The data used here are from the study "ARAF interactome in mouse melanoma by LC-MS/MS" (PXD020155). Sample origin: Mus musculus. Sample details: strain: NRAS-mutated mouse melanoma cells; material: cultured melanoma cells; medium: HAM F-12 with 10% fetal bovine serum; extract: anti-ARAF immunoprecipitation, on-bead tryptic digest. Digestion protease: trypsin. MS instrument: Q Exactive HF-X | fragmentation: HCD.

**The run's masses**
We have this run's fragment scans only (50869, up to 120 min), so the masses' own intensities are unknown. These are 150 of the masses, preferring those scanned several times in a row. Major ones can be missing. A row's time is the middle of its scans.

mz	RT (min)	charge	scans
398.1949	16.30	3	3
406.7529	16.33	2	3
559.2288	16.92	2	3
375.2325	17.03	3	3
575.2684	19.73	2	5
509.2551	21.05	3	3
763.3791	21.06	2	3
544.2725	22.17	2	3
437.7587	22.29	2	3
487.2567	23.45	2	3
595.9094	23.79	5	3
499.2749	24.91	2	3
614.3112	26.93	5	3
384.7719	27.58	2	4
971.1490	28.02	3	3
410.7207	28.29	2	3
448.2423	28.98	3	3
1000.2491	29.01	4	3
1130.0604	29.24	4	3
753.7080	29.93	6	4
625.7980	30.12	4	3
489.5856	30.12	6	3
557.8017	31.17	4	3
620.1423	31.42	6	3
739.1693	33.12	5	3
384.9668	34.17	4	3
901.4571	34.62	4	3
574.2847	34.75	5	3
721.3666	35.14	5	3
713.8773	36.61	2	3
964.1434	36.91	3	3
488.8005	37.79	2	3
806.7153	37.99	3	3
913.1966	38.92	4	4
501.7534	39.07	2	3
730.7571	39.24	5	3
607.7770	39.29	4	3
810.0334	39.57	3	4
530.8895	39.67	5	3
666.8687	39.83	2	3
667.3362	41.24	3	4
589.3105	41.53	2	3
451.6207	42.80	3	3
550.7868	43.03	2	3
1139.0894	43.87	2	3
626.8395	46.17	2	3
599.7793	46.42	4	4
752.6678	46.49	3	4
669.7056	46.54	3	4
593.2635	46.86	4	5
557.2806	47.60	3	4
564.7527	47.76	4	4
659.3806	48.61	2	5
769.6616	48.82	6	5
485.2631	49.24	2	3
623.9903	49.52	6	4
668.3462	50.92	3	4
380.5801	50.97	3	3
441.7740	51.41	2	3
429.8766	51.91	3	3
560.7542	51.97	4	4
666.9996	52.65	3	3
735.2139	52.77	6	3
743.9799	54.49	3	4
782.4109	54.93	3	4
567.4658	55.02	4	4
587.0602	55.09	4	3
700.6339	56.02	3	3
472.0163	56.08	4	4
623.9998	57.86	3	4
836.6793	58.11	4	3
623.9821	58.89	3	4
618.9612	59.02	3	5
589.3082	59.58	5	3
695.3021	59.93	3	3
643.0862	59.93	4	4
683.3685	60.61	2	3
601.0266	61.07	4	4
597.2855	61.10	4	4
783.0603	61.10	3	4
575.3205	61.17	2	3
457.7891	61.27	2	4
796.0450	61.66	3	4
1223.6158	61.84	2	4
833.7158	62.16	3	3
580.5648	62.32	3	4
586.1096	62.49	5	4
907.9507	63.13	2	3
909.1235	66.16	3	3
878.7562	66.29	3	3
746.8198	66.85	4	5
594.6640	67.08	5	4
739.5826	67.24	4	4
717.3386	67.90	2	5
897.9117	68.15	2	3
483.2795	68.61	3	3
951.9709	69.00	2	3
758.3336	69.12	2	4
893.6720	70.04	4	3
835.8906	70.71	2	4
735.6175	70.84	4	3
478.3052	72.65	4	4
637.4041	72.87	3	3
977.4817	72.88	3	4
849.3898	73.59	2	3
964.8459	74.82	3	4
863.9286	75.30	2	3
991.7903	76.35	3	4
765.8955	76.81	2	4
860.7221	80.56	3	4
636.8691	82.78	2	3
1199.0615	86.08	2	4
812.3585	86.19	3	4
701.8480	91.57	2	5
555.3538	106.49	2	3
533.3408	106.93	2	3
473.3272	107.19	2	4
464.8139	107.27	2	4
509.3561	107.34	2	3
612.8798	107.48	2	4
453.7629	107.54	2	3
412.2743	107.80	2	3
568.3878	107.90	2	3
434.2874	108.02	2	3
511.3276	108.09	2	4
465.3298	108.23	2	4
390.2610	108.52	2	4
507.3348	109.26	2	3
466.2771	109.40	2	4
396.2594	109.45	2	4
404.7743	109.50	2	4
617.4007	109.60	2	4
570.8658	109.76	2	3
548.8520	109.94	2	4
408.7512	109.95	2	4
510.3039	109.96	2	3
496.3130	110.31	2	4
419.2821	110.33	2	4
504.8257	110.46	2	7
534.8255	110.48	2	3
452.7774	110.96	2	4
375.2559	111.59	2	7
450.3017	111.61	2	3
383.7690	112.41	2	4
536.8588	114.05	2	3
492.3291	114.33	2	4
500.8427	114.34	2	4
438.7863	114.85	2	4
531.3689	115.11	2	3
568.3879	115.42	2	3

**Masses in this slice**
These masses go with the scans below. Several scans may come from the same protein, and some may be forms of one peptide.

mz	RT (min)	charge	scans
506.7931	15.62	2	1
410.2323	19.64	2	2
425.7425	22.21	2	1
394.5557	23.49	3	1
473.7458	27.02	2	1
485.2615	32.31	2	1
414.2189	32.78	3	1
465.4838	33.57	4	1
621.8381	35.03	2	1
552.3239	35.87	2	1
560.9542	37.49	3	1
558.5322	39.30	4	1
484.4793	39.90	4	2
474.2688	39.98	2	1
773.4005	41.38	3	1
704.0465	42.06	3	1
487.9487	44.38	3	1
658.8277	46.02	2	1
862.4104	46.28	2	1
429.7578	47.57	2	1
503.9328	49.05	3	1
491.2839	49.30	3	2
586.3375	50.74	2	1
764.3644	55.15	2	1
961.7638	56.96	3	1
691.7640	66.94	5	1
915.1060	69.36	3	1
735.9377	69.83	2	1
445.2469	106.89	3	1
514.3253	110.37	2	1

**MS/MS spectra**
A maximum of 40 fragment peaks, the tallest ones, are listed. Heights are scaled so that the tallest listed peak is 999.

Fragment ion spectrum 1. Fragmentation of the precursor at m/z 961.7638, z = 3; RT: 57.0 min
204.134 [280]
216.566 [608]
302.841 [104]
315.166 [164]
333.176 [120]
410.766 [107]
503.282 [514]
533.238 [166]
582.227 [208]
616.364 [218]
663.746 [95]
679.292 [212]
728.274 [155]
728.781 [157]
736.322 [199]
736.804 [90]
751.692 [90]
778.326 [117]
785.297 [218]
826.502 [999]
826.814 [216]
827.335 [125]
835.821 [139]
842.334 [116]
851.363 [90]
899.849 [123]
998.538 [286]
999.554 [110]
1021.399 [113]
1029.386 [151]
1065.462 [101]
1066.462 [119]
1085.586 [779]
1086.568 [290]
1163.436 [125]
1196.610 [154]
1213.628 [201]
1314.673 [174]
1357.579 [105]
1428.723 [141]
Peak labels: {"y2 +GK": 204.134, "y3 +E": 333.176, "y5 +GL": 503.282, "y6 +L": 616.364, "y8 +PL": 826.502, "y10 +GD": 998.538, "y11 +S": 1085.586, "y12 +Q": 1213.628, "y13 +T": 1314.673, "y14 +N": 1428.723, "b11": 1163.436, "b11²⁺": 582.227, "b12²⁺ +Y": 663.746, "b13²⁺ +E": 728.274, "b14²⁺ +N": 785.297, "b15²⁺ +T": 835.821, "b16²⁺ +Q": 899.849, "b19²⁺ +SGD": 1029.386, "y3-H2O": 315.166, "y12-NH3": 1196.610, "b11-H3PO4": 1065.462, "b11-H3PO4²⁺": 533.238, "b13-H3PO4": 1357.579, "b13-H3PO4²⁺": 679.292, "b14-H3PO4²⁺": 736.322, "b15-H2O²⁺": 826.814, "b13²⁺+i": 728.781, "b11-H3PO4+i": 1066.462}
Peptide: LSRHGS[+79.9663]GADSDYENTQSGDPLLGLEGK
Assignment confidence: 0.35
Could also be: LS[+79.9663]RHGSGADSDYENTQSGDPLLGLEGK [0.35]; LSRHGSGADS[+79.9663]DYENTQSGDPLLGLEGK [0.15]; other [0.15]
Same sequence; the site is what is uncertain.
Source protein: ARF GTPase-activating protein GIT1 (Git1, Q68FF6)

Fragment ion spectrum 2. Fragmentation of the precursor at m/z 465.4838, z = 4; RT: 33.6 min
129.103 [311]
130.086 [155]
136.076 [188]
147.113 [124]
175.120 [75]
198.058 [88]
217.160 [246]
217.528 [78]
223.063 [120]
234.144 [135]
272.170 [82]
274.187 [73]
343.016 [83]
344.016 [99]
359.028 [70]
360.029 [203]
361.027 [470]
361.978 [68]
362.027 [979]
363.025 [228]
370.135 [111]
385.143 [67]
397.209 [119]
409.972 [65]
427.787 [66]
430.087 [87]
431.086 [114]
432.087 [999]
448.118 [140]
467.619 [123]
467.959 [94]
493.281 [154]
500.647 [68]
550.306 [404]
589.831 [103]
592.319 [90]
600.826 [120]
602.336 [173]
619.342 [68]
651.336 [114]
Peak labels: {"y1 +K": 147.113, "y2 +S": 234.144, "y3 +Y": 397.209, "b8²⁺": 493.281, "b9²⁺ +N": 550.306, "y1-H2O": 129.103, "y1-NH3": 130.086, "immonium Y": 136.076}
Peptide: FLRSIRPDNM[+15.9949]SEYSK
Assignment confidence: 0.90
Could also be: none in contention
Source protein: Histone deacetylase 1 (Hdac1, O09106) (or a close relative)

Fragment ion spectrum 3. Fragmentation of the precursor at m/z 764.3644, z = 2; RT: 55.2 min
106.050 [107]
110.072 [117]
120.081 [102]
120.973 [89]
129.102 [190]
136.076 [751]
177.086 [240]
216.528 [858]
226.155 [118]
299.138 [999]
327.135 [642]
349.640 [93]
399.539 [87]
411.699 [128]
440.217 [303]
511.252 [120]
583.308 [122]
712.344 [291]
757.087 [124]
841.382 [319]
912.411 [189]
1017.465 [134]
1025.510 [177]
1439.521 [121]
Peak labels: {"y1 +S": 106.050, "y2 +A": 177.086, "y9": 1017.465, "b2 +YY": 327.135, "b3 +L": 440.217, "b4 +A": 511.252, "a2": 299.138, "internal-PK": 226.155, "internal-PKIED": 583.308, "internal-PKIEDE": 712.344, "immonium Y": 136.076}
Peptide: YYLAPKIEDEEAS
Assignment confidence: 0.90
Could also be: none in contention
Source protein: Proliferating cell nuclear antigen (Pcna, P17918)

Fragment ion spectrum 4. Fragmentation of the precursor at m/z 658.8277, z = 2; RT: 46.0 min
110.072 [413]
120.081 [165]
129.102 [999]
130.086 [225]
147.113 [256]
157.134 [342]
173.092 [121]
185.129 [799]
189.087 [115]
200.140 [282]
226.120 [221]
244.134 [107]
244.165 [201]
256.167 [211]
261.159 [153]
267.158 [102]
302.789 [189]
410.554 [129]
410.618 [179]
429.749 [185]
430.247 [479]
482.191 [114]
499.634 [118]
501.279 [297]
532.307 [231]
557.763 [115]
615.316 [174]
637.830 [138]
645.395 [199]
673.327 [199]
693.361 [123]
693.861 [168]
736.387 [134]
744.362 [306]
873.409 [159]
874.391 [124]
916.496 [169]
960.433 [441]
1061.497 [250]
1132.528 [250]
Peak labels: {"y1 +K": 147.113, "y3 +PW": 430.247, "y4 +A": 501.279, "y6 +GD": 673.327, "y7 +A": 744.362, "y8 +E": 873.409, "y9 +S": 960.433, "y10 +T": 1061.497, "y11 +A": 1132.528, "b2 +LA": 185.129, "b3 +A": 256.167, "y1-H2O": 129.102, "y1-NH3": 130.086, "y11-H2O²⁺": 557.763, "a2": 157.134, "internal-AT": 173.092, "internal-TS": 189.087}
Peptide: LAATSEAGDAPWK
Assignment confidence: 0.99
Could also be: none in contention
Source protein: Unconventional myosin-X (Myo10, F8VQB6)

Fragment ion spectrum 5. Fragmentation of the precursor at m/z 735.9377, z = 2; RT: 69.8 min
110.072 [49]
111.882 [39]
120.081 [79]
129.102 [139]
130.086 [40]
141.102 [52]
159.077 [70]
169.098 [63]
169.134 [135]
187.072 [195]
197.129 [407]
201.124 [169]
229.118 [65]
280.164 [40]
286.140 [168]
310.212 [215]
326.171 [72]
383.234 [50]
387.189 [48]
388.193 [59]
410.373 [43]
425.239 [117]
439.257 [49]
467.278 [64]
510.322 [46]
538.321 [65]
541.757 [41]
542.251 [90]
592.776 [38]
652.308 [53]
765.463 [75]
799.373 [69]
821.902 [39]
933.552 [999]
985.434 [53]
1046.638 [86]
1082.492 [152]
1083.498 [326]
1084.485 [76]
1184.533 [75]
Peak labels: {"y7": 765.463, "y7²⁺": 383.234, "y9 +PA": 933.552, "y9²⁺": 467.278, "y10 +I": 1046.638, "b2 +VE": 229.118, "b3 +P": 326.171, "b4 +V": 425.239, "b5 +I": 538.321, "a2": 201.124, "internal-PVI": 310.212, "internal-EPVI": 439.257}
Peptide: VEPVIPAPSPVIPR
Assignment confidence: 0.90
Could also be: none in contention
Source protein: Transcription initiation factor TFIID subunit 3 (Taf3, Q5HZG4)

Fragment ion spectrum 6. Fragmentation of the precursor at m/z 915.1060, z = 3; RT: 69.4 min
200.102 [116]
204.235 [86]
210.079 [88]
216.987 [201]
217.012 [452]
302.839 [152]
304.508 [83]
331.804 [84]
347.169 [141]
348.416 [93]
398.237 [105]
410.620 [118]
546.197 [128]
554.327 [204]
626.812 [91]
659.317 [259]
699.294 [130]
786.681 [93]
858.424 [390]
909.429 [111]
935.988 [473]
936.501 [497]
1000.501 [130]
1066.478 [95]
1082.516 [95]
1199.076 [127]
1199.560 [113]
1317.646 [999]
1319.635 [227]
Peak labels: {"y8": 858.424, "y13": 1317.646, "y13²⁺": 659.317, "y19²⁺": 935.988, "y20²⁺ +E": 1000.501, "b2 +QA": 200.102, "b3 +F": 347.169, "b23²⁺": 1199.076, "parent-NH3³⁺": 909.429, "internal-PGSALK": 554.327}
Peptide: QAFSM[+15.9949]YEPGSALKPFGGTPGDELATR
Assignment confidence: 0.90
Could also be: none in contention
Source protein: ARF GTPase-activating protein GIT1 (Git1, Q68FF6)

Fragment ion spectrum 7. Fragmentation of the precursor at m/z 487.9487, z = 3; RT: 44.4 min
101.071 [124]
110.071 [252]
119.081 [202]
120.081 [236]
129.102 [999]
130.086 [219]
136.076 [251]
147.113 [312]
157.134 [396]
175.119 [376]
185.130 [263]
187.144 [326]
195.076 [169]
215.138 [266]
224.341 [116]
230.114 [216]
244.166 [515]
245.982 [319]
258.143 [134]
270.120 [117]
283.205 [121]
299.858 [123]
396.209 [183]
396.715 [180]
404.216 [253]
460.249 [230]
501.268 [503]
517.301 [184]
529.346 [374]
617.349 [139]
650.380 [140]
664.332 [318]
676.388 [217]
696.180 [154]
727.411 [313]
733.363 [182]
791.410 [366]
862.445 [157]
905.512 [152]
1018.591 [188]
Peak labels: {"y1 +K": 147.113, "y3 +QE": 404.216, "y4 +P": 501.268, "y5 +Y": 664.332, "y6²⁺ +K": 396.715, "y7 +L": 905.512, "y8 +L": 1018.591, "b2 +TQ": 230.114, "y1-H2O": 129.102, "y1-NH3": 130.086, "y2-H2O": 258.143, "immonium Q": 101.071, "immonium Y": 136.076}
Peptide: TQTILLKYPQEK
Assignment confidence: 0.99
Could also be: none in contention
Source protein: Myoferlin (Myof, Q69ZN7)

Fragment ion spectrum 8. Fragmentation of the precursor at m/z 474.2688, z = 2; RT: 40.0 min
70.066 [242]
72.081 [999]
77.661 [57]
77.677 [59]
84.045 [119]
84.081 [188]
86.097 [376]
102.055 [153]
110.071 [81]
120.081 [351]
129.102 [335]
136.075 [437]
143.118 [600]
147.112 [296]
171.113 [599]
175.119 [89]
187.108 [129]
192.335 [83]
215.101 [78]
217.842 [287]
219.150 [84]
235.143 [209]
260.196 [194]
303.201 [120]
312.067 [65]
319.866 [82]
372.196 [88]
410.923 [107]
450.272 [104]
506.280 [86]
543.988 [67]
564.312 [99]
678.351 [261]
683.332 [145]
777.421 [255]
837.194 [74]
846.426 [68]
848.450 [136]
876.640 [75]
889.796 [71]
Peak labels: {"y1 +K": 147.112, "y3 +GV": 303.201, "y4 +F": 450.272, "y5 +N": 564.312, "y6 +N": 678.351, "y7 +V": 777.421, "y8 +A": 848.450, "b2 +VA": 171.113, "y1-H2O": 129.102, "a2": 143.118, "immonium V": 72.081, "immonium K-NH3": 84.081, "immonium F": 120.081}
Peptide: VAVNNFGVK
Assignment confidence: 0.99
Could also be: none in contention
Source protein: Unconventional myosin-X (Myo10, F8VQB6)

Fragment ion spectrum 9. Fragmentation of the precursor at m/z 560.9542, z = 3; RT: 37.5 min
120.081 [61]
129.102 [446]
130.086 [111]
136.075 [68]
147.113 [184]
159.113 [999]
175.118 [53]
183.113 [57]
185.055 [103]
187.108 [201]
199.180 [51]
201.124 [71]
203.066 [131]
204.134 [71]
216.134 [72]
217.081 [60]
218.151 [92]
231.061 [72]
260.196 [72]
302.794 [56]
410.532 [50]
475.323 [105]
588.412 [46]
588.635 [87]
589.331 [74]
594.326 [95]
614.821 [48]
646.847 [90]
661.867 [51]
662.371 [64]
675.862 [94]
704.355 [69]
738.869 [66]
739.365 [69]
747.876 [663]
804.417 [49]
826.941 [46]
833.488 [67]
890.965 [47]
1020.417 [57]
Peak labels: {"y1 +K": 147.113, "y2 +L": 260.196, "y4 +SK": 475.323, "y5 +I": 588.412, "y7 +NM": 833.488, "y10²⁺ +SEK": 589.331, "y11²⁺ +D": 646.847, "y12²⁺ +D": 704.355, "y13²⁺ +S": 747.876, "b2 +SV": 187.108, "y1-H2O": 129.102, "y1-NH3": 130.086, "y13-H2O²⁺": 738.869, "y13-NH3²⁺": 739.365, "a2": 159.113, "internal-IS-H2O": 183.113, "internal-SD-H2O": 185.055, "internal-IS": 201.124, "internal-SD": 203.066, "internal-SK": 216.134, "internal-SE": 217.081, "internal-DD": 231.061}
Peptide: SVSDDSEKNMISKLK
Assignment confidence: 0.99
Could also be: none in contention
Source protein: Cullin-3 (Cul3, Q9JLV5)

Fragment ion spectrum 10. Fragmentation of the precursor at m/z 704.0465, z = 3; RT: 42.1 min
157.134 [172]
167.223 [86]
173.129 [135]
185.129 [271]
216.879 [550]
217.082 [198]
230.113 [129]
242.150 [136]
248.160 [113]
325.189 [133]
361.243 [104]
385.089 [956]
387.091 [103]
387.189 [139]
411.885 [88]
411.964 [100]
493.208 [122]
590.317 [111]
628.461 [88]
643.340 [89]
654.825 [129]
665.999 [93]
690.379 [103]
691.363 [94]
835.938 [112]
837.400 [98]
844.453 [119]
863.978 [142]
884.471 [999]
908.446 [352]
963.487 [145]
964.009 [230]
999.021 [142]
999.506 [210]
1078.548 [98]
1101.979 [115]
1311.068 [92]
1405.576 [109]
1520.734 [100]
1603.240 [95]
Peak labels: {"y2 +TK": 248.160, "y3 +L": 361.243, "y16²⁺": 835.938, "y17²⁺ +P": 884.471, "y20²⁺ +AGT": 999.021, "b2 +IA": 185.129, "b3 +G": 242.150, "b4-H2O": 325.189, "a2": 157.134, "internal-AGT": 230.113}
Peptide: IAGTPGTGGRLSPENNQVLTK
Assignment confidence: 0.90
Could also be: none in contention
Source protein: Transcription initiation factor TFIID subunit 12 (Taf12, Q8VE65)

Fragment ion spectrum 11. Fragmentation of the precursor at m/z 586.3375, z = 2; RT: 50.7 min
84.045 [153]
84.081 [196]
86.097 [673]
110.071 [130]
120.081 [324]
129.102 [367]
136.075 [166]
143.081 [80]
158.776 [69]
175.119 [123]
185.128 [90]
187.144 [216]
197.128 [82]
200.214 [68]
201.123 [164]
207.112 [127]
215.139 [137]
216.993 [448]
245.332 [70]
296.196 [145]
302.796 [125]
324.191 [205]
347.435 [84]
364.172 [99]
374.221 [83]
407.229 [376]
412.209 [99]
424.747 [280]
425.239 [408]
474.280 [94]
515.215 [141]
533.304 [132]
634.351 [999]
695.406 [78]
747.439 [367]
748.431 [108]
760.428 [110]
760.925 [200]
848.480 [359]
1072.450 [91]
Peak labels: {"y4": 533.304, "y5 +T": 634.351, "y6 +I": 747.439, "y6²⁺": 374.221, "y7 +T": 848.480, "y7²⁺": 424.747, "y8²⁺ +V": 474.280, "b3 +[-17.0265]-QLV": 324.191, "b4 +T": 425.239, "y1-H2O": 129.102, "b2-H2O": 207.112, "b4-H2O": 407.229, "a1": 84.045, "a2": 197.128, "a3": 296.196, "internal-TI-CO": 187.144, "internal-VT": 201.123, "internal-TI": 215.139, "immonium K-NH3": 84.081, "immonium L/I": 86.097}
Peptide: [-17.0265]-QLVTITTREK
Assignment confidence: 0.99
Could also be: none in contention
Source protein: ARF GTPase-activating protein GIT1 (Git1, Q68FF6)

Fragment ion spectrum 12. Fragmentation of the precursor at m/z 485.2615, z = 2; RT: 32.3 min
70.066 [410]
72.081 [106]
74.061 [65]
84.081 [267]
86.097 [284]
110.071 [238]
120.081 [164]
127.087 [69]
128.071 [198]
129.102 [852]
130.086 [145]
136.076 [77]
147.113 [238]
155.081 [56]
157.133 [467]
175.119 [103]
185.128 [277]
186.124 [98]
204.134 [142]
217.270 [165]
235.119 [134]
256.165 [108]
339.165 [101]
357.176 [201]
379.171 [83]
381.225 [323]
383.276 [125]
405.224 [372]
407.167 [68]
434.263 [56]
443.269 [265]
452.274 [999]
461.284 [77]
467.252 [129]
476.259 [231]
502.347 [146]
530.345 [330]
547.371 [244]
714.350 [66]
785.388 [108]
Peak labels: {"y1 +K": 147.113, "y3 +PH": 381.225, "y6 +AFD": 714.350, "y7 +A": 785.388, "b2 +AL": 185.128, "b3 +A": 256.165, "y1-H2O": 129.102, "y1-NH3": 130.086, "a2": 157.133, "parent-H2O²⁺": 476.259, "immonium P": 70.066, "immonium K-NH3": 84.081, "immonium L/I": 86.097, "immonium H": 110.071, "immonium F": 120.081}
Peptide: ALAAFDPHK
Assignment confidence: 0.98
Could also be: none in contention
Source protein: Mitotic deacetylase associated SANT domain protein (Mideas, E9Q2I4)

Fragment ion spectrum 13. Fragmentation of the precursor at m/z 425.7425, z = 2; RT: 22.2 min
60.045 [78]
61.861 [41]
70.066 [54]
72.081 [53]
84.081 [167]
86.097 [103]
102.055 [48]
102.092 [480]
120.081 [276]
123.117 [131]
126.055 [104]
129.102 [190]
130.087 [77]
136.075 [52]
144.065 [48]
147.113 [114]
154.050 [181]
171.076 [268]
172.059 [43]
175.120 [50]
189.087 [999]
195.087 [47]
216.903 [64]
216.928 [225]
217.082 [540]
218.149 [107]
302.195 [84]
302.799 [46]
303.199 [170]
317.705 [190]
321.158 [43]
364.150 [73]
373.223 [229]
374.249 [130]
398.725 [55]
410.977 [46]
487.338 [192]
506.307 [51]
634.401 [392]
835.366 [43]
Peak labels: {"y1 +K": 147.113, "y2 +A": 218.149, "y3 +R": 374.249, "y4 +I": 487.338, "y5 +F": 634.401, "y5²⁺": 317.705, "b2 +SE": 217.082, "b3 +F": 364.150, "y1-H2O": 129.102, "y1-NH3": 130.087, "y6-H2O²⁺": 373.223, "a1": 60.045, "a2": 189.087, "immonium K-NH3": 84.081, "immonium L/I": 86.097, "immonium E": 102.055, "immonium F": 120.081}
Peptide: SEFIRAK
Assignment confidence: 0.99
Could also be: none in contention
Source protein: ARF GTPase-activating protein GIT1 (Git1, Q68FF6)

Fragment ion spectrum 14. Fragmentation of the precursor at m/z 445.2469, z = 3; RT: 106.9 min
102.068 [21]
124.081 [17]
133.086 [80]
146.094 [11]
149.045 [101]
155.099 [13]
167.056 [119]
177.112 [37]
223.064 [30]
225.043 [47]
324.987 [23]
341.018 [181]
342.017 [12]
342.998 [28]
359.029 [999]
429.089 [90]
Peak labels: nothing assigned
Peptide: unknown

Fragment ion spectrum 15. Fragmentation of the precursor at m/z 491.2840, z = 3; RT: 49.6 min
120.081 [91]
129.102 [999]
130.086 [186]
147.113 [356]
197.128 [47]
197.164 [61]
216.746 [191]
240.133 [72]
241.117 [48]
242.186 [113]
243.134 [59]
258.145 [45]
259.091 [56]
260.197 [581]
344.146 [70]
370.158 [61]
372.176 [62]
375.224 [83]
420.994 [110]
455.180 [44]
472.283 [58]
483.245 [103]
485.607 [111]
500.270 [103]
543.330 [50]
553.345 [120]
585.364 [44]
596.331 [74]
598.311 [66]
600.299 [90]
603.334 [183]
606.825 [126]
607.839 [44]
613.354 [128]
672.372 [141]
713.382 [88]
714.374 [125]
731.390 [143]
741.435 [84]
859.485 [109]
Peak labels: {"y1 +K": 147.113, "y2 +L": 260.197, "y3 +D": 375.224, "y5 +LD": 603.334, "y6 +Q": 731.390, "y7 +K": 859.485, "y9²⁺ +LL": 543.330, "y11²⁺ +EE": 672.372, "b2 +KE": 258.145, "b4 +EL": 500.270, "b5 +L": 613.354, "b10²⁺": 606.825, "y1-H2O": 129.102, "y1-NH3": 130.086, "y2-H2O": 242.186, "y6-H2O": 713.382, "b2-H2O": 240.133, "b2-NH3": 241.117, "b3-NH3": 370.158, "b4-NH3": 483.245, "b5-NH3": 596.331, "b10-NH3²⁺": 598.311, "parent-NH3³⁺": 485.607, "internal-EL": 243.134, "internal-EE": 259.091, "internal-LDD": 344.146, "internal-EEL": 372.176}
Peptide: KEELLKQLDDLK
Assignment confidence: 0.99
Could also be: none in contention
Source protein: Large ribosomal subunit protein uL29 (Rpl35, Q6ZWV7)

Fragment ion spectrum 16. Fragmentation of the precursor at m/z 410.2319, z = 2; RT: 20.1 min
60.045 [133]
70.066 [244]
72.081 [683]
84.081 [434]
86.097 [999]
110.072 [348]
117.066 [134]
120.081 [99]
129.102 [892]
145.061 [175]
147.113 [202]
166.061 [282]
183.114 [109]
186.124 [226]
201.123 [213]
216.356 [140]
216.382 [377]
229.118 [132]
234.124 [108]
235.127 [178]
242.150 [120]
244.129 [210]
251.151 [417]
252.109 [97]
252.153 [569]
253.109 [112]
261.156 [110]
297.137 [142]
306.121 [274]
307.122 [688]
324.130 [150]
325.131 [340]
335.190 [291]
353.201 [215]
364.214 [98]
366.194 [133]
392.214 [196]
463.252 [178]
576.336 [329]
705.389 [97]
Peak labels: {"y1 +K": 147.113, "y3 +ST": 335.190, "y4 +Q": 463.252, "y5 +I": 576.336, "b2 +SG": 145.061, "b3 +V": 244.129, "y1-H2O": 129.102, "a1": 60.045, "a2": 117.066, "immonium V": 72.081, "immonium K-NH3": 84.081, "immonium L/I": 86.097}
Peptide: SGVIQSTK
Assignment confidence: 0.99
Could also be: none in contention
Source protein: Mitotic deacetylase associated SANT domain protein (Mideas, E9Q2I4)

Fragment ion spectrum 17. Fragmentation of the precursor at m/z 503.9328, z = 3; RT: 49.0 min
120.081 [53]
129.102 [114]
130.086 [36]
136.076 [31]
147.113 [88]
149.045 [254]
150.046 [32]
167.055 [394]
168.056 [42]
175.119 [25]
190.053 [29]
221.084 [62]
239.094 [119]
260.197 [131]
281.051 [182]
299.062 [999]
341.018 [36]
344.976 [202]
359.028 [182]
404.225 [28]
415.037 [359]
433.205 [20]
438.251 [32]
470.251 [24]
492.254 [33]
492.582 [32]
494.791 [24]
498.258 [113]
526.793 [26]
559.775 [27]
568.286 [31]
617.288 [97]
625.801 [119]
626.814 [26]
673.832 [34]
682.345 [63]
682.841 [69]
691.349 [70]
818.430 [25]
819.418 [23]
Peak labels: {"y1 +K": 147.113, "y2 +L": 260.197, "y11²⁺": 691.349, "b9²⁺": 568.286, "b10²⁺ +D": 625.801, "b11²⁺ +L": 682.345, "y1-H2O": 129.102, "y1-NH3": 130.086, "y11-NH3²⁺": 682.841, "b9-NH3²⁺": 559.775, "b10-NH3²⁺": 617.288, "b11-NH3²⁺": 673.832, "parent-NH3³⁺": 498.258}
Peptide: KEELLKQLDDLK plus a calcium ion in place of two protons (+37.947 Da), site not determined
Assignment confidence: 0.40
Could also be: other [0.60]
Source protein: Large ribosomal subunit protein uL29 (Rpl35, Q6ZWV7), if the peptide is right

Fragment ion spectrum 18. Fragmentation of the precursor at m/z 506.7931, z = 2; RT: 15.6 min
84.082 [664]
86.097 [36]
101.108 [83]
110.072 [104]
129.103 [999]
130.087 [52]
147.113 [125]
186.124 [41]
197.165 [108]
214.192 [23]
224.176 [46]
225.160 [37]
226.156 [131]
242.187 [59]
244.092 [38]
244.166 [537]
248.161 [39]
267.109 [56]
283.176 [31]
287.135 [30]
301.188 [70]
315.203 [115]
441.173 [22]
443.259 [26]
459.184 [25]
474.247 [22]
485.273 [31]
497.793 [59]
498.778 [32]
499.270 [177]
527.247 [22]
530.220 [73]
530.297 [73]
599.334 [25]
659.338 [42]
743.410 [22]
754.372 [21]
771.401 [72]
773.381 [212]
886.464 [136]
Peak labels: {"y1 +K": 147.113, "y2 +T": 248.161, "b2 +HE": 267.109, "y1-H2O": 129.103, "y1-NH3": 130.087, "parent-H2O²⁺": 497.793, "immonium K-NH3": 84.082, "immonium L/I": 86.097, "immonium K": 101.108, "immonium H": 110.072}
Peptide: HEEKLKTK
Assignment confidence: 0.65
Could also be: other [0.35]
Source protein: Large ribosomal subunit protein uL29 (Rpl35, Q6ZWV7), if the peptide is right
Probable second peptide in the scan: KLNESQAPK, 2+, precursor 507.78. Ions: b2 242.187, y2 244.166, y3 315.203, y4 443.259, b4 485.273, y5 530.297, y6 659.338, b7 771.401, y7 773.381, y8 886.464

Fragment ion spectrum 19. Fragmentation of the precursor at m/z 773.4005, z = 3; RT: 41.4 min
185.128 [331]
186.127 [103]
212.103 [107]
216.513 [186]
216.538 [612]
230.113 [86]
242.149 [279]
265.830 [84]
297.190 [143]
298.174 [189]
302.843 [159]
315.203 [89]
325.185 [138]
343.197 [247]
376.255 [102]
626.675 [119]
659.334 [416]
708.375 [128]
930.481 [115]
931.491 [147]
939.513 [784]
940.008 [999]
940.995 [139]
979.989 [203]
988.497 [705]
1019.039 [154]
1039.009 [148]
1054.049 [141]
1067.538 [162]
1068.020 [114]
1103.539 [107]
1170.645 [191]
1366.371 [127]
Against scan 10, the neutral mass is about 208.06 Da heavier. The peaks in common include scan 10's b2 and b3. Shifted by that mass, divided by the ion's charge: that scan's y17²⁺ to 988.497 (y18²⁺ here).
Peak labels: {"y3 +TKK": 376.255, "y10": 1170.645, "y18²⁺": 988.497, "y19²⁺ +T": 1039.009, "y20²⁺ +G": 1067.538, "b2 +IA": 185.128, "b3 +G": 242.149, "b4 +T": 343.197, "y18-H3PO4²⁺": 939.513, "y18-NH3²⁺": 979.989, "y21-H3PO4²⁺": 1054.049, "b4-H2O": 325.185, "a4": 315.203, "internal-AGT-H2O": 212.103, "internal-AGT": 230.113, "y18-H3PO4²⁺+i": 940.008}
Peptide: IAGTPGTGGRLS[+79.9663]PENNQVLTKK
Assignment confidence: 0.75
Could also be: IAGTPGT[+79.9663]GGRLSPENNQVLTKK [0.10]
Same sequence; the site is what is uncertain.
Source protein: Transcription initiation factor TFIID subunit 12 (Taf12, Q8VE65)

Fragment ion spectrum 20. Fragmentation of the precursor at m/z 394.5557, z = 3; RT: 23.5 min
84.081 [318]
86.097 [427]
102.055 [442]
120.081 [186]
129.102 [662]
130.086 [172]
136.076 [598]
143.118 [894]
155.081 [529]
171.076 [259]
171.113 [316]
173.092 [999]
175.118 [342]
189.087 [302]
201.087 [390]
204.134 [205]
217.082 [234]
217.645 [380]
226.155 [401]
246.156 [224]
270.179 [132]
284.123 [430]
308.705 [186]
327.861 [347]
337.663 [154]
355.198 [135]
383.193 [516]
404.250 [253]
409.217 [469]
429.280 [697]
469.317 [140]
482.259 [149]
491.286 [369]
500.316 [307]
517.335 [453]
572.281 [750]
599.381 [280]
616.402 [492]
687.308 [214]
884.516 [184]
Peak labels: {"y2 +GK": 204.134, "y4 +PK": 429.280, "y5 +A": 500.316, "y6 +V": 599.381, "y9 +GEV": 884.516, "y10²⁺ +P": 491.286, "y10³⁺": 327.861, "b2 +AE": 201.087, "y1-H2O": 129.102, "y1-NH3": 130.086, "a2": 173.092, "internal-VVA": 270.179, "internal-EPG": 284.123, "internal-PGEV": 383.193, "internal-PGEVV": 482.259, "immonium K-NH3": 84.081, "immonium E": 102.055}
Peptide: AEPGEVVAPKGK
Assignment confidence: 0.99
Could also be: none in contention
Source protein: Poly [ADP-ribose] polymerase (Parp1, Q921K2)

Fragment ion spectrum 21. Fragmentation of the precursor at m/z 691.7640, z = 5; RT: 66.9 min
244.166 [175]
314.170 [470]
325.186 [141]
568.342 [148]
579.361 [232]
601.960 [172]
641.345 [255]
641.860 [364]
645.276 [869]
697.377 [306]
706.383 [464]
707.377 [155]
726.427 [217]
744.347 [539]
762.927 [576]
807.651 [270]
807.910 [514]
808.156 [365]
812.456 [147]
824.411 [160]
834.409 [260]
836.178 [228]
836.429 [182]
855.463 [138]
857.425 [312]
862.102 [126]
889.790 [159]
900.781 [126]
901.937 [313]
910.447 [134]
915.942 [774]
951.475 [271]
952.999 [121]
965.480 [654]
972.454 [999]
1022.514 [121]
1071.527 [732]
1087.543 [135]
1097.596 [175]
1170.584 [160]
Peak labels: {"y2 +PK": 244.166, "y5 +PLN": 568.342, "y13-NH3²⁺": 707.377, "y15-NH3²⁺": 836.429}
Peptide: IWHHSFYNELRVALEEHPTLLTEAPLNPK
Assignment confidence: 0.60
Could also be: other [0.40]
Source protein: a variant or close relative of Actin, cytoplasmic 2 (Actg1, P63260), if the peptide is right

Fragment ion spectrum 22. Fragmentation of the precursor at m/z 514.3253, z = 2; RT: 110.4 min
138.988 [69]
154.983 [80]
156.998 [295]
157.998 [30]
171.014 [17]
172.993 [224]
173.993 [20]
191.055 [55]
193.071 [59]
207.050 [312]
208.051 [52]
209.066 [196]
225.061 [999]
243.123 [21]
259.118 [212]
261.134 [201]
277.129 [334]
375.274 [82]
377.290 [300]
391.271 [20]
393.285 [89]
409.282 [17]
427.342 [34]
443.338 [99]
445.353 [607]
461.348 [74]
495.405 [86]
Peak labels: nothing assigned
Peptide: unassigned

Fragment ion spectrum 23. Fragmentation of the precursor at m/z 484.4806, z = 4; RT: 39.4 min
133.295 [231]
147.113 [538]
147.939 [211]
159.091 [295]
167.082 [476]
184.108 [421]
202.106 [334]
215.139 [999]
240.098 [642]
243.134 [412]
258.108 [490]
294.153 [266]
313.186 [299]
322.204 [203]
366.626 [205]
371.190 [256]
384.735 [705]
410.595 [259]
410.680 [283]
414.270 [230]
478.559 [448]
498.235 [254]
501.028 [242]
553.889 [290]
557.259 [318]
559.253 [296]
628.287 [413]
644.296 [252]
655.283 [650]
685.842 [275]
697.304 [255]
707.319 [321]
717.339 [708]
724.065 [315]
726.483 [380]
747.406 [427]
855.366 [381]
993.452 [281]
Peak labels: {"y1 +K": 147.113, "y2 +M[+15.9949]": 294.153, "y5 +EHF": 707.319, "y12²⁺": 717.339, "y12³⁺": 478.559, "b2 +LE": 243.134, "b3 +Q": 371.190, "a2": 215.139, "internal-PSK": 313.186, "internal-PSKED": 557.259}
Peptide: LEQMPSKEDAVEHFM[+15.9949]K
Assignment confidence: 0.90
Could also be: none in contention
Source protein: Poly [ADP-ribose] polymerase (Parp1, Q921K2)

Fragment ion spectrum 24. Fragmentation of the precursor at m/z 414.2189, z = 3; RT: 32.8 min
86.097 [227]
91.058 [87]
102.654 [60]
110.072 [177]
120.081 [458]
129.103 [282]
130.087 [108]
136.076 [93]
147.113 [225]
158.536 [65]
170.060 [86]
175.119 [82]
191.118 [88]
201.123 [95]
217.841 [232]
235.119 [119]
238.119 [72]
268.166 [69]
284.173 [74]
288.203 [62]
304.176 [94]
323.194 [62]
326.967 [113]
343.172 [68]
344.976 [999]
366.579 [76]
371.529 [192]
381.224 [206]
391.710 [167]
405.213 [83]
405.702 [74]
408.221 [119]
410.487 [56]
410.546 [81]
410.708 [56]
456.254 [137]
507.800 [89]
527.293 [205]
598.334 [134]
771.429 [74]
Compared with scan 12, this peptide measures about 271.13 Da heavier. The peaks in common include that scan's y1 and y3. Shifted by that mass: scan 12's b2 to 456.254 (b4 here), b3 to 527.293 (b5 here).
Peak labels: {"y1 +K": 147.113, "y2 +H": 284.173, "y3 +P": 381.224, "y3²⁺": 191.118, "b3 +DRA": 343.172, "b4 +L": 456.254, "b5 +A": 527.293, "b6 +A": 598.334, "y1-H2O": 129.103, "y1-NH3": 130.087, "parent-H2O³⁺": 408.221, "immonium L/I": 86.097, "immonium H": 110.072, "immonium F": 120.081}
Peptide: DRALAAFDPHK
Assignment confidence: 0.99
Could also be: none in contention
Source protein: Mitotic deacetylase associated SANT domain protein (Mideas, E9Q2I4)

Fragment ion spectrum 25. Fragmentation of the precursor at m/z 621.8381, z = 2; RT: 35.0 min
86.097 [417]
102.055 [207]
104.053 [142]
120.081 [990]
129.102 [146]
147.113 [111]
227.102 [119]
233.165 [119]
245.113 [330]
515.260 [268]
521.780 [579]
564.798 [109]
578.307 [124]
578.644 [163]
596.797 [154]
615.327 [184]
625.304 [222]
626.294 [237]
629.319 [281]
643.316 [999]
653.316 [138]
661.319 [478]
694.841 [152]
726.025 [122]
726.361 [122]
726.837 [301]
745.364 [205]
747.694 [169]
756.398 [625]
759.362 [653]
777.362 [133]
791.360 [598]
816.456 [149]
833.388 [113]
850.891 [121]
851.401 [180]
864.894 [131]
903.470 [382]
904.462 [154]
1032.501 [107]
Peak labels: {"y1 +K": 147.113, "y7": 816.456, "y9²⁺ +PE": 521.780, "y1-H2O": 129.102, "immonium L/I": 86.097, "immonium E": 102.055}
Peptide: LSPENNQVLTK
Assignment confidence: 0.90
Could also be: none in contention
Source protein: Transcription initiation factor TFIID subunit 12 (Taf12, Q8VE65)

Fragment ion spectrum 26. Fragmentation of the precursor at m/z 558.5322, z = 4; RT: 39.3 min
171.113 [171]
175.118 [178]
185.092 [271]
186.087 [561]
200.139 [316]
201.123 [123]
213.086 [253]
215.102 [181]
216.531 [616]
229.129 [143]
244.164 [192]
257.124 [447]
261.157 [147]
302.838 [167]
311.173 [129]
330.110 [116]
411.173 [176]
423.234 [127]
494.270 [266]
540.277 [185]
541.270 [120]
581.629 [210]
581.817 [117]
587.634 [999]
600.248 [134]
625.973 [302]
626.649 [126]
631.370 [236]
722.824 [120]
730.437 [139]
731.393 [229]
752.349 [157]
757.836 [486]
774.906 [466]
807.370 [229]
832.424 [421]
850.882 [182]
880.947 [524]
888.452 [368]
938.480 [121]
Peak labels: {"y3 +GGK": 261.157, "y6 +LEK": 631.370, "y7 +V": 730.437, "y11²⁺": 581.817, "y14²⁺ +GLE": 731.393, "y15²⁺ +S": 774.906, "y16²⁺ +D": 832.424, "y17²⁺ +P": 880.947, "y17³⁺": 587.634, "y18³⁺ +D": 625.973, "b3 +GGA": 186.087, "b4 +A": 257.124, "a4": 229.129, "internal-AV": 171.113, "internal-DP-CO": 185.092, "internal-DP": 213.086, "internal-VD": 215.102}
Peptide: GGAAVDPDSGLEHSAHVLEKGGK
Assignment confidence: 0.99
Could also be: none in contention
Source protein: Poly [ADP-ribose] polymerase (Parp1, Q921K2)

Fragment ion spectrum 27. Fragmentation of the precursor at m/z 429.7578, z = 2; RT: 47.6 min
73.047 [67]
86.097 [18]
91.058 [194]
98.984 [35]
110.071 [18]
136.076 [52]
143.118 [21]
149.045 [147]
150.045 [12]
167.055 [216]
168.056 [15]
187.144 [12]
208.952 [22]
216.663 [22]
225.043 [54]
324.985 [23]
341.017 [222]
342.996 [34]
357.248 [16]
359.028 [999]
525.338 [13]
Peak labels: {"y3 +PLK": 357.248, "y5 +PA": 525.338, "a2": 143.118, "immonium L/I": 86.097, "immonium Y": 136.076}
Peptide: GLYPAPLK
Assignment confidence: 0.45
Could also be: other [0.55]
Source protein: Trifunctional enzyme subunit alpha, mitochondrial (Hadha, Q8BMS1), if the peptide is right

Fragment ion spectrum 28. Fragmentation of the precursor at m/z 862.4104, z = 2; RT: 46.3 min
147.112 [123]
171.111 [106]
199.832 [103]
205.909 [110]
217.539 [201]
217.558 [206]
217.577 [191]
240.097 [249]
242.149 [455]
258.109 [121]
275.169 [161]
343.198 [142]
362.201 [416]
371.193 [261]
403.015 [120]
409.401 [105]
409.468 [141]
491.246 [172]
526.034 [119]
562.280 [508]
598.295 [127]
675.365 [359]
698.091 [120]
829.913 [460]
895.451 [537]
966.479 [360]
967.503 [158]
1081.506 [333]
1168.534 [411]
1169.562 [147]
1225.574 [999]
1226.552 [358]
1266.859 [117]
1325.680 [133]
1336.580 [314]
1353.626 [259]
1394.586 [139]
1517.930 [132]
Peak labels: {"y1 +K": 147.112, "y2 +Q": 275.169, "y3 +S": 362.201, "y4 +E": 491.246, "y5 +A": 562.280, "y6 +L": 675.365, "y8 +GY": 895.451, "y9 +A": 966.479, "y10 +D": 1081.506, "y11 +S": 1168.534, "y12 +G": 1225.574, "y13 +Q": 1353.626, "b3 +AGL": 242.149, "b4 +E": 371.193, "y13-NH3": 1336.580, "a4": 343.198, "internal-GL": 171.111, "internal-EQ-H2O": 240.097, "internal-EQ": 258.109}
Peptide: AGLEQGSDAGYLAESQK
Assignment confidence: 0.99
Could also be: none in contention
Source protein: Trifunctional enzyme subunit alpha, mitochondrial (Hadha, Q8BMS1)

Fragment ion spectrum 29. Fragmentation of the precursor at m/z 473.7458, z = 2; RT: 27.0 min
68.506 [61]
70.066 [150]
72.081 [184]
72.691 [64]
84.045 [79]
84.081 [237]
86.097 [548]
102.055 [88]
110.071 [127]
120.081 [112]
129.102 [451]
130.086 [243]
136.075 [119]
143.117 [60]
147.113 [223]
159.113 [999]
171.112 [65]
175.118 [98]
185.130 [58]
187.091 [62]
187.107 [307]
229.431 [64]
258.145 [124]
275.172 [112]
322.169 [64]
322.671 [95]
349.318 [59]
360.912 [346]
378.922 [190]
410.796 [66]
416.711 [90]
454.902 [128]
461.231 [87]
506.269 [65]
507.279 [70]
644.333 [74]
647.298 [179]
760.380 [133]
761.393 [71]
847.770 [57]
Peak labels: {"y1 +K": 147.113, "y2 +Q": 275.172, "y4 +AD": 461.231, "y6 +GE": 647.298, "y7 +L": 760.380, "b2 +SV": 187.107, "y1-H2O": 129.102, "y1-NH3": 130.086, "y2-NH3": 258.145, "a2": 159.113, "internal-LG-CO": 143.117, "internal-LG": 171.112, "immonium V": 72.081, "immonium E-H2O": 84.045, "immonium K-NH3": 84.081, "immonium L/I": 86.097, "immonium E": 102.055}
Peptide: SVLGEADQK
Assignment confidence: 0.99
Could also be: none in contention
Source protein: Alanine--tRNA ligase, cytoplasmic (Aars1, Q8BGQ7)

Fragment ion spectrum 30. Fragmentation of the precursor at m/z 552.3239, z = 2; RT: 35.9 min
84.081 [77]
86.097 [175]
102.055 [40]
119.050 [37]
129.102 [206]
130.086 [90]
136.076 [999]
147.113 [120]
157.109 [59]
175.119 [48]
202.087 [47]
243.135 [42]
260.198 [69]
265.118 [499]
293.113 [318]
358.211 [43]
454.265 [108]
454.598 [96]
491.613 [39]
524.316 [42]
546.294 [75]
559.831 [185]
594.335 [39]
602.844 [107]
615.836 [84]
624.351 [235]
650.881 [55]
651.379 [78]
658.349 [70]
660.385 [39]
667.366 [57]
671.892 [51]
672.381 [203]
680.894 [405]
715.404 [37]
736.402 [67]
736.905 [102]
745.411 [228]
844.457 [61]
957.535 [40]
Peak labels: {"y1 +K": 147.113, "y2 +L": 260.198, "y6": 660.385, "b6": 658.349, "b8 +SV": 844.457, "b9 +L": 957.535, "y1-H2O": 129.102, "y1-NH3": 130.086, "immonium K-NH3": 84.081, "immonium L/I": 86.097}
Peptide: RLSSVDSVLK
Assignment confidence: 0.80
Could also be: other [0.20]
Source protein: Nck-associated protein 1 (Nckap1, P28660), if the peptide is right

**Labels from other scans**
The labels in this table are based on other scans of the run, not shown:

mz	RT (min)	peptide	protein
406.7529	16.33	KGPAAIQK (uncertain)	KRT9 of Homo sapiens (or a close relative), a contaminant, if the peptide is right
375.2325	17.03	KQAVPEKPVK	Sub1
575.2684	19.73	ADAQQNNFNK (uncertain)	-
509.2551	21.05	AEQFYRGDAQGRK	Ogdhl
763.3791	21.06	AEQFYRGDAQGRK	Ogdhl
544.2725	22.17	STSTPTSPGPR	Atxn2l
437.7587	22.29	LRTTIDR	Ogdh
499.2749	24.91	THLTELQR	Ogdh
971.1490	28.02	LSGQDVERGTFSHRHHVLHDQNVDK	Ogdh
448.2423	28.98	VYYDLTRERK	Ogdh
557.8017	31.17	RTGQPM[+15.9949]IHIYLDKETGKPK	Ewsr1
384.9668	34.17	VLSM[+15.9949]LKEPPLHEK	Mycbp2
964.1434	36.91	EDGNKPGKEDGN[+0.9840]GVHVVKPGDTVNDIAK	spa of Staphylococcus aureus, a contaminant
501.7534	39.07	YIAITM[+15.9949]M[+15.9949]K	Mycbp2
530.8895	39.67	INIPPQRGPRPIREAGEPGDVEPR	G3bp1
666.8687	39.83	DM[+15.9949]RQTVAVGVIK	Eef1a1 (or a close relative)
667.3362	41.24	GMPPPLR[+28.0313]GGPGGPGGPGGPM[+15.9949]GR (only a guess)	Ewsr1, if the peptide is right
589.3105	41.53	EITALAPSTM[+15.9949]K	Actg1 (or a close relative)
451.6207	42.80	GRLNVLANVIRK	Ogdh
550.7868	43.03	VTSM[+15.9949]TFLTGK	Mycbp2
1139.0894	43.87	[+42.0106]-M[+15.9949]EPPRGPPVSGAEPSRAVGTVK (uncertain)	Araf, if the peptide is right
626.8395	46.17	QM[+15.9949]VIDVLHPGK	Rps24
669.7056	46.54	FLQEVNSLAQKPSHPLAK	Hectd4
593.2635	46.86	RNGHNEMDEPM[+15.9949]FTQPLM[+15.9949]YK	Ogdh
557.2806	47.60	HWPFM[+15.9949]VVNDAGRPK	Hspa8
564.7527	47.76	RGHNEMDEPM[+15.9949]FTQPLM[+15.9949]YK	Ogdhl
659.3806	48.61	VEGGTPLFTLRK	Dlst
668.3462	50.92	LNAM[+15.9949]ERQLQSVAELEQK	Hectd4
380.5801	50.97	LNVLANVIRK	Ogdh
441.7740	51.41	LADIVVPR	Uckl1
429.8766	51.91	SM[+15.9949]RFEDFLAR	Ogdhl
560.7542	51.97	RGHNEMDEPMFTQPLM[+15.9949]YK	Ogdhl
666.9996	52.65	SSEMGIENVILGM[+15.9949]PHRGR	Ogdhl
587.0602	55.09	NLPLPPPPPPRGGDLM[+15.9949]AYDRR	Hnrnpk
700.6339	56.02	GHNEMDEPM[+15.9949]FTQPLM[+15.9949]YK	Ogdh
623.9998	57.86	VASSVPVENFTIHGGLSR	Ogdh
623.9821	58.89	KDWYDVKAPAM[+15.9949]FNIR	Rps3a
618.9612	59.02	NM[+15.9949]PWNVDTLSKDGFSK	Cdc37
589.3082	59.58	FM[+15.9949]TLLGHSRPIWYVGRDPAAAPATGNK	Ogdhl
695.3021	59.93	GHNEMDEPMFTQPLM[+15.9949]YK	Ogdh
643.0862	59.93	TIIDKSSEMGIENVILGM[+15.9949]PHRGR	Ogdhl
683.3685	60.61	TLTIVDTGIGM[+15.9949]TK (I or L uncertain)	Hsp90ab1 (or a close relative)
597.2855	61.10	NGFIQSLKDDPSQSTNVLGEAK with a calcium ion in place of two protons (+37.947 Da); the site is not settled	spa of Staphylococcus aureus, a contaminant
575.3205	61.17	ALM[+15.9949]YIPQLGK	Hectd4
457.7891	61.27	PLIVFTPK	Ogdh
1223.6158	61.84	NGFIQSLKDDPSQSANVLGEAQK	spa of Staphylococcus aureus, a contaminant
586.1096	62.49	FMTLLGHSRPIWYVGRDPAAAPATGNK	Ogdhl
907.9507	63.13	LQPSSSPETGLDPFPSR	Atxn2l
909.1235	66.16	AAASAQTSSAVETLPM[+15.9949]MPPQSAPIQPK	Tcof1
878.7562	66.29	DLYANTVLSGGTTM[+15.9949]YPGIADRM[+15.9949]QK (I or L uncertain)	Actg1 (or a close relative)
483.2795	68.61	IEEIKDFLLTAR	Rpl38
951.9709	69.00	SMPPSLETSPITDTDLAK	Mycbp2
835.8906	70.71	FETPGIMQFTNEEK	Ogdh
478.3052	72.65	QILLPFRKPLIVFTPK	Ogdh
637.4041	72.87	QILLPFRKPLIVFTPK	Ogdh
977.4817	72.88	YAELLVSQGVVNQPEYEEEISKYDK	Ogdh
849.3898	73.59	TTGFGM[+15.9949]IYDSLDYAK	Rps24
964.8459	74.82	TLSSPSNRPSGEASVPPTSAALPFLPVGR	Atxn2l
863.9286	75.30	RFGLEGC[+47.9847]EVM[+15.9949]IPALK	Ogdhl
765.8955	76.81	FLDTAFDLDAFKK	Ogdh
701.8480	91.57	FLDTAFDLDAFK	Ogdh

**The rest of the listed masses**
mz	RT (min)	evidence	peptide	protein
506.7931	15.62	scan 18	HEEKLKTK (uncertain)	Rpl35, if the peptide is right
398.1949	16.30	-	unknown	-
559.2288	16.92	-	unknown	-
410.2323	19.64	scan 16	SGVIQSTK	Mideas
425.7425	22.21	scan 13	SEFIRAK	Git1
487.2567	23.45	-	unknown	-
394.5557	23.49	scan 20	AEPGEVVAPKGK	Parp1
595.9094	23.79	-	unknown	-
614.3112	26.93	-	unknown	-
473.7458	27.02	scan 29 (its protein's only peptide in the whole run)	SVLGEADQK	Aars1 (rests on one peptide)
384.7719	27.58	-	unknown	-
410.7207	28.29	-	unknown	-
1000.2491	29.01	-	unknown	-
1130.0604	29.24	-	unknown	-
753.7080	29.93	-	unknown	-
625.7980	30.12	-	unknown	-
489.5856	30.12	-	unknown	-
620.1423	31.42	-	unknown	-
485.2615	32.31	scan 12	ALAAFDPHK	Mideas
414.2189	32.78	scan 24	DRALAAFDPHK	Mideas
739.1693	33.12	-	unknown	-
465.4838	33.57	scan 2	FLRSIRPDNM[+15.9949]SEYSK	Hdac1 (or a close relative)
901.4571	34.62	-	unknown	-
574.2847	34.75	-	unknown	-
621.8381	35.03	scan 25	LSPENNQVLTK	Taf12
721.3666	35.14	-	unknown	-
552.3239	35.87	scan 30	RLSSVDSVLK (uncertain)	Nckap1, if the peptide is right
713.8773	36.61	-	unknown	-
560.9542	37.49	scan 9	SVSDDSEKNMISKLK	Cul3
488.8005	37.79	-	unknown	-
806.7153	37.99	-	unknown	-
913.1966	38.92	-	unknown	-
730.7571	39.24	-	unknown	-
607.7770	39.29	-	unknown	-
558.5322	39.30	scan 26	GGAAVDPDSGLEHSAHVLEKGGK	Parp1
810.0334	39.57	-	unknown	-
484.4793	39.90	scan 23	LEQMPSKEDAVEHFM[+15.9949]K	Parp1
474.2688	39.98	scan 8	VAVNNFGVK	Myo10
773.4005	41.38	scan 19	IAGTPGTGGRLS[+79.9663]PENNQVLTKK (site uncertain)	Taf12
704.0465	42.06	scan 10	IAGTPGTGGRLSPENNQVLTK	Taf12
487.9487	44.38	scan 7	TQTILLKYPQEK	Myof
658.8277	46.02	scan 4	LAATSEAGDAPWK	Myo10
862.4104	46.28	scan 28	AGLEQGSDAGYLAESQK	Hadha
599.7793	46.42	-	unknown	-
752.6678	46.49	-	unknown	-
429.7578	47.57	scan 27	GLYPAPLK (only a guess)	Hadha, if the peptide is right
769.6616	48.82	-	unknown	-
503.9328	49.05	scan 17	KEELLKQLDDLK, carrying a calcium ion in place of two protons (+37.947 Da) at an undetermined site (only a guess)	Rpl35, if the peptide is right
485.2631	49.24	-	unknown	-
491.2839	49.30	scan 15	KEELLKQLDDLK	Rpl35
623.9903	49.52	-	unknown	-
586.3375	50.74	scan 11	[-17.0265]-QLVTITTREK	Git1
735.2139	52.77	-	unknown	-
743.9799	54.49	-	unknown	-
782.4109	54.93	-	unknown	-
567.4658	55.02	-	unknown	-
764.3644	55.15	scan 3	YYLAPKIEDEEAS	Pcna
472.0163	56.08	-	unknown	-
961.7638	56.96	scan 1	LSRHGS[+79.9663]GADSDYENTQSGDPLLGLEGK (site uncertain)	Git1
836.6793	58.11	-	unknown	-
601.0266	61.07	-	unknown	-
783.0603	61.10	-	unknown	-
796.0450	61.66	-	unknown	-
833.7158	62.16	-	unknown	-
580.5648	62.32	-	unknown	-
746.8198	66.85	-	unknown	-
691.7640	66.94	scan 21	IWHHSFYNELRVALEEHPTLLTEAPLNPK (uncertain)	a variant or close relative of Actg1, if the peptide is right
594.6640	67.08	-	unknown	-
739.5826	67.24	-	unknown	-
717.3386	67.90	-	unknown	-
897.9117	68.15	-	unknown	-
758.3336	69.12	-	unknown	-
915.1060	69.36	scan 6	QAFSM[+15.9949]YEPGSALKPFGGTPGDELATR	Git1
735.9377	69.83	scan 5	VEPVIPAPSPVIPR	Taf3
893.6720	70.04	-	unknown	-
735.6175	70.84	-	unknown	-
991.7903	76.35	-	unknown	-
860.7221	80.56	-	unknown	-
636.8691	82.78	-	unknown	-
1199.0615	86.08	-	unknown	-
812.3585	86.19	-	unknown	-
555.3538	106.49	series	likely a PEG-type polymer or detergent, one of a series 44.026 Da apart in neutral mass	-
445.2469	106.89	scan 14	unknown	-
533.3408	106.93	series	likely a PEG-type polymer or detergent, one of a series 44.026 Da apart in neutral mass	-
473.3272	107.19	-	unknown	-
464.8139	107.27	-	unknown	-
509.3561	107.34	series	likely a PEG-type polymer or detergent, one of a series 44.026 Da apart in neutral mass	-
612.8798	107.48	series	likely a PEG-type polymer or detergent, one of a series 44.026 Da apart in neutral mass	-
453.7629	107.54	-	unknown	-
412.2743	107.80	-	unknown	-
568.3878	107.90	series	likely a PEG-type polymer or detergent, one of a series 44.026 Da apart in neutral mass	-
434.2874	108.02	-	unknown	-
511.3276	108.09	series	likely a PEG-type polymer or detergent, one of a series 44.026 Da apart in neutral mass	-
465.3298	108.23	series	likely a PEG-type polymer or detergent, one of a series 44.026 Da apart in neutral mass	-
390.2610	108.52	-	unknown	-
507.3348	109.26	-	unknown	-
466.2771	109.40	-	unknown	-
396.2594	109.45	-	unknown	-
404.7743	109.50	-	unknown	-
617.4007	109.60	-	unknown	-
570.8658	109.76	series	likely a PEG-type polymer or detergent, one of a series 44.026 Da apart in neutral mass	-
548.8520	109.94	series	likely a PEG-type polymer or detergent, one of a series 44.026 Da apart in neutral mass	-
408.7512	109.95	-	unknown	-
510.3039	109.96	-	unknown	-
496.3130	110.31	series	likely a PEG-type polymer or detergent, one of a series 44.026 Da apart in neutral mass	-
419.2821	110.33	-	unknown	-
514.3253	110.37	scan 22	unknown	-
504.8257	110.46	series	likely a PEG-type polymer or detergent, one of a series 44.026 Da apart in neutral mass	-
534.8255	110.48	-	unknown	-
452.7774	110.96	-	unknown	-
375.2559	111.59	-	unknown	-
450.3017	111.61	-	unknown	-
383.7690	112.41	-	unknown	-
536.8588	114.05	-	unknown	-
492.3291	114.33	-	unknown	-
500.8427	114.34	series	likely a PEG-type polymer or detergent, one of a series 44.026 Da apart in neutral mass	-
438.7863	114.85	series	likely a PEG-type polymer or detergent, one of a series 44.026 Da apart in neutral mass	-
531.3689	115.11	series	likely a PEG-type polymer or detergent, one of a series 44.026 Da apart in neutral mass	-
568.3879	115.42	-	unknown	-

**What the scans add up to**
- Scans 1, 6, 11 and 13: 4 peptides of ARF GTPase-activating protein GIT1 (Git1, Q68FF6). These scans cover residues 104-110, 514-539, 596-622 and 759-768 of its 770 residues.
- Scans 4 and 8: 2 peptides of Unconventional myosin-X (Myo10, F8VQB6). These scans cover residues 539-547 and 1775-1787 of its 2062 residues.
- Scans 10, 19 and 25: 3 peptides of Transcription initiation factor TFIID subunit 12 (Taf12, Q8VE65). These scans cover residues 40-61 of its 161 residues.
- Scans 12, 16 and 24: 3 peptides of Mitotic deacetylase associated SANT domain protein (Mideas, E9Q2I4). These scans cover residues 443-450 and 730-740 of its 1089 residues.
- Scans 20, 23 and 26: 3 peptides of Poly [ADP-ribose] polymerase (Parp1, Q921K2). These scans cover residues 488-499, 529-551 and 601-616 of its 1014 residues.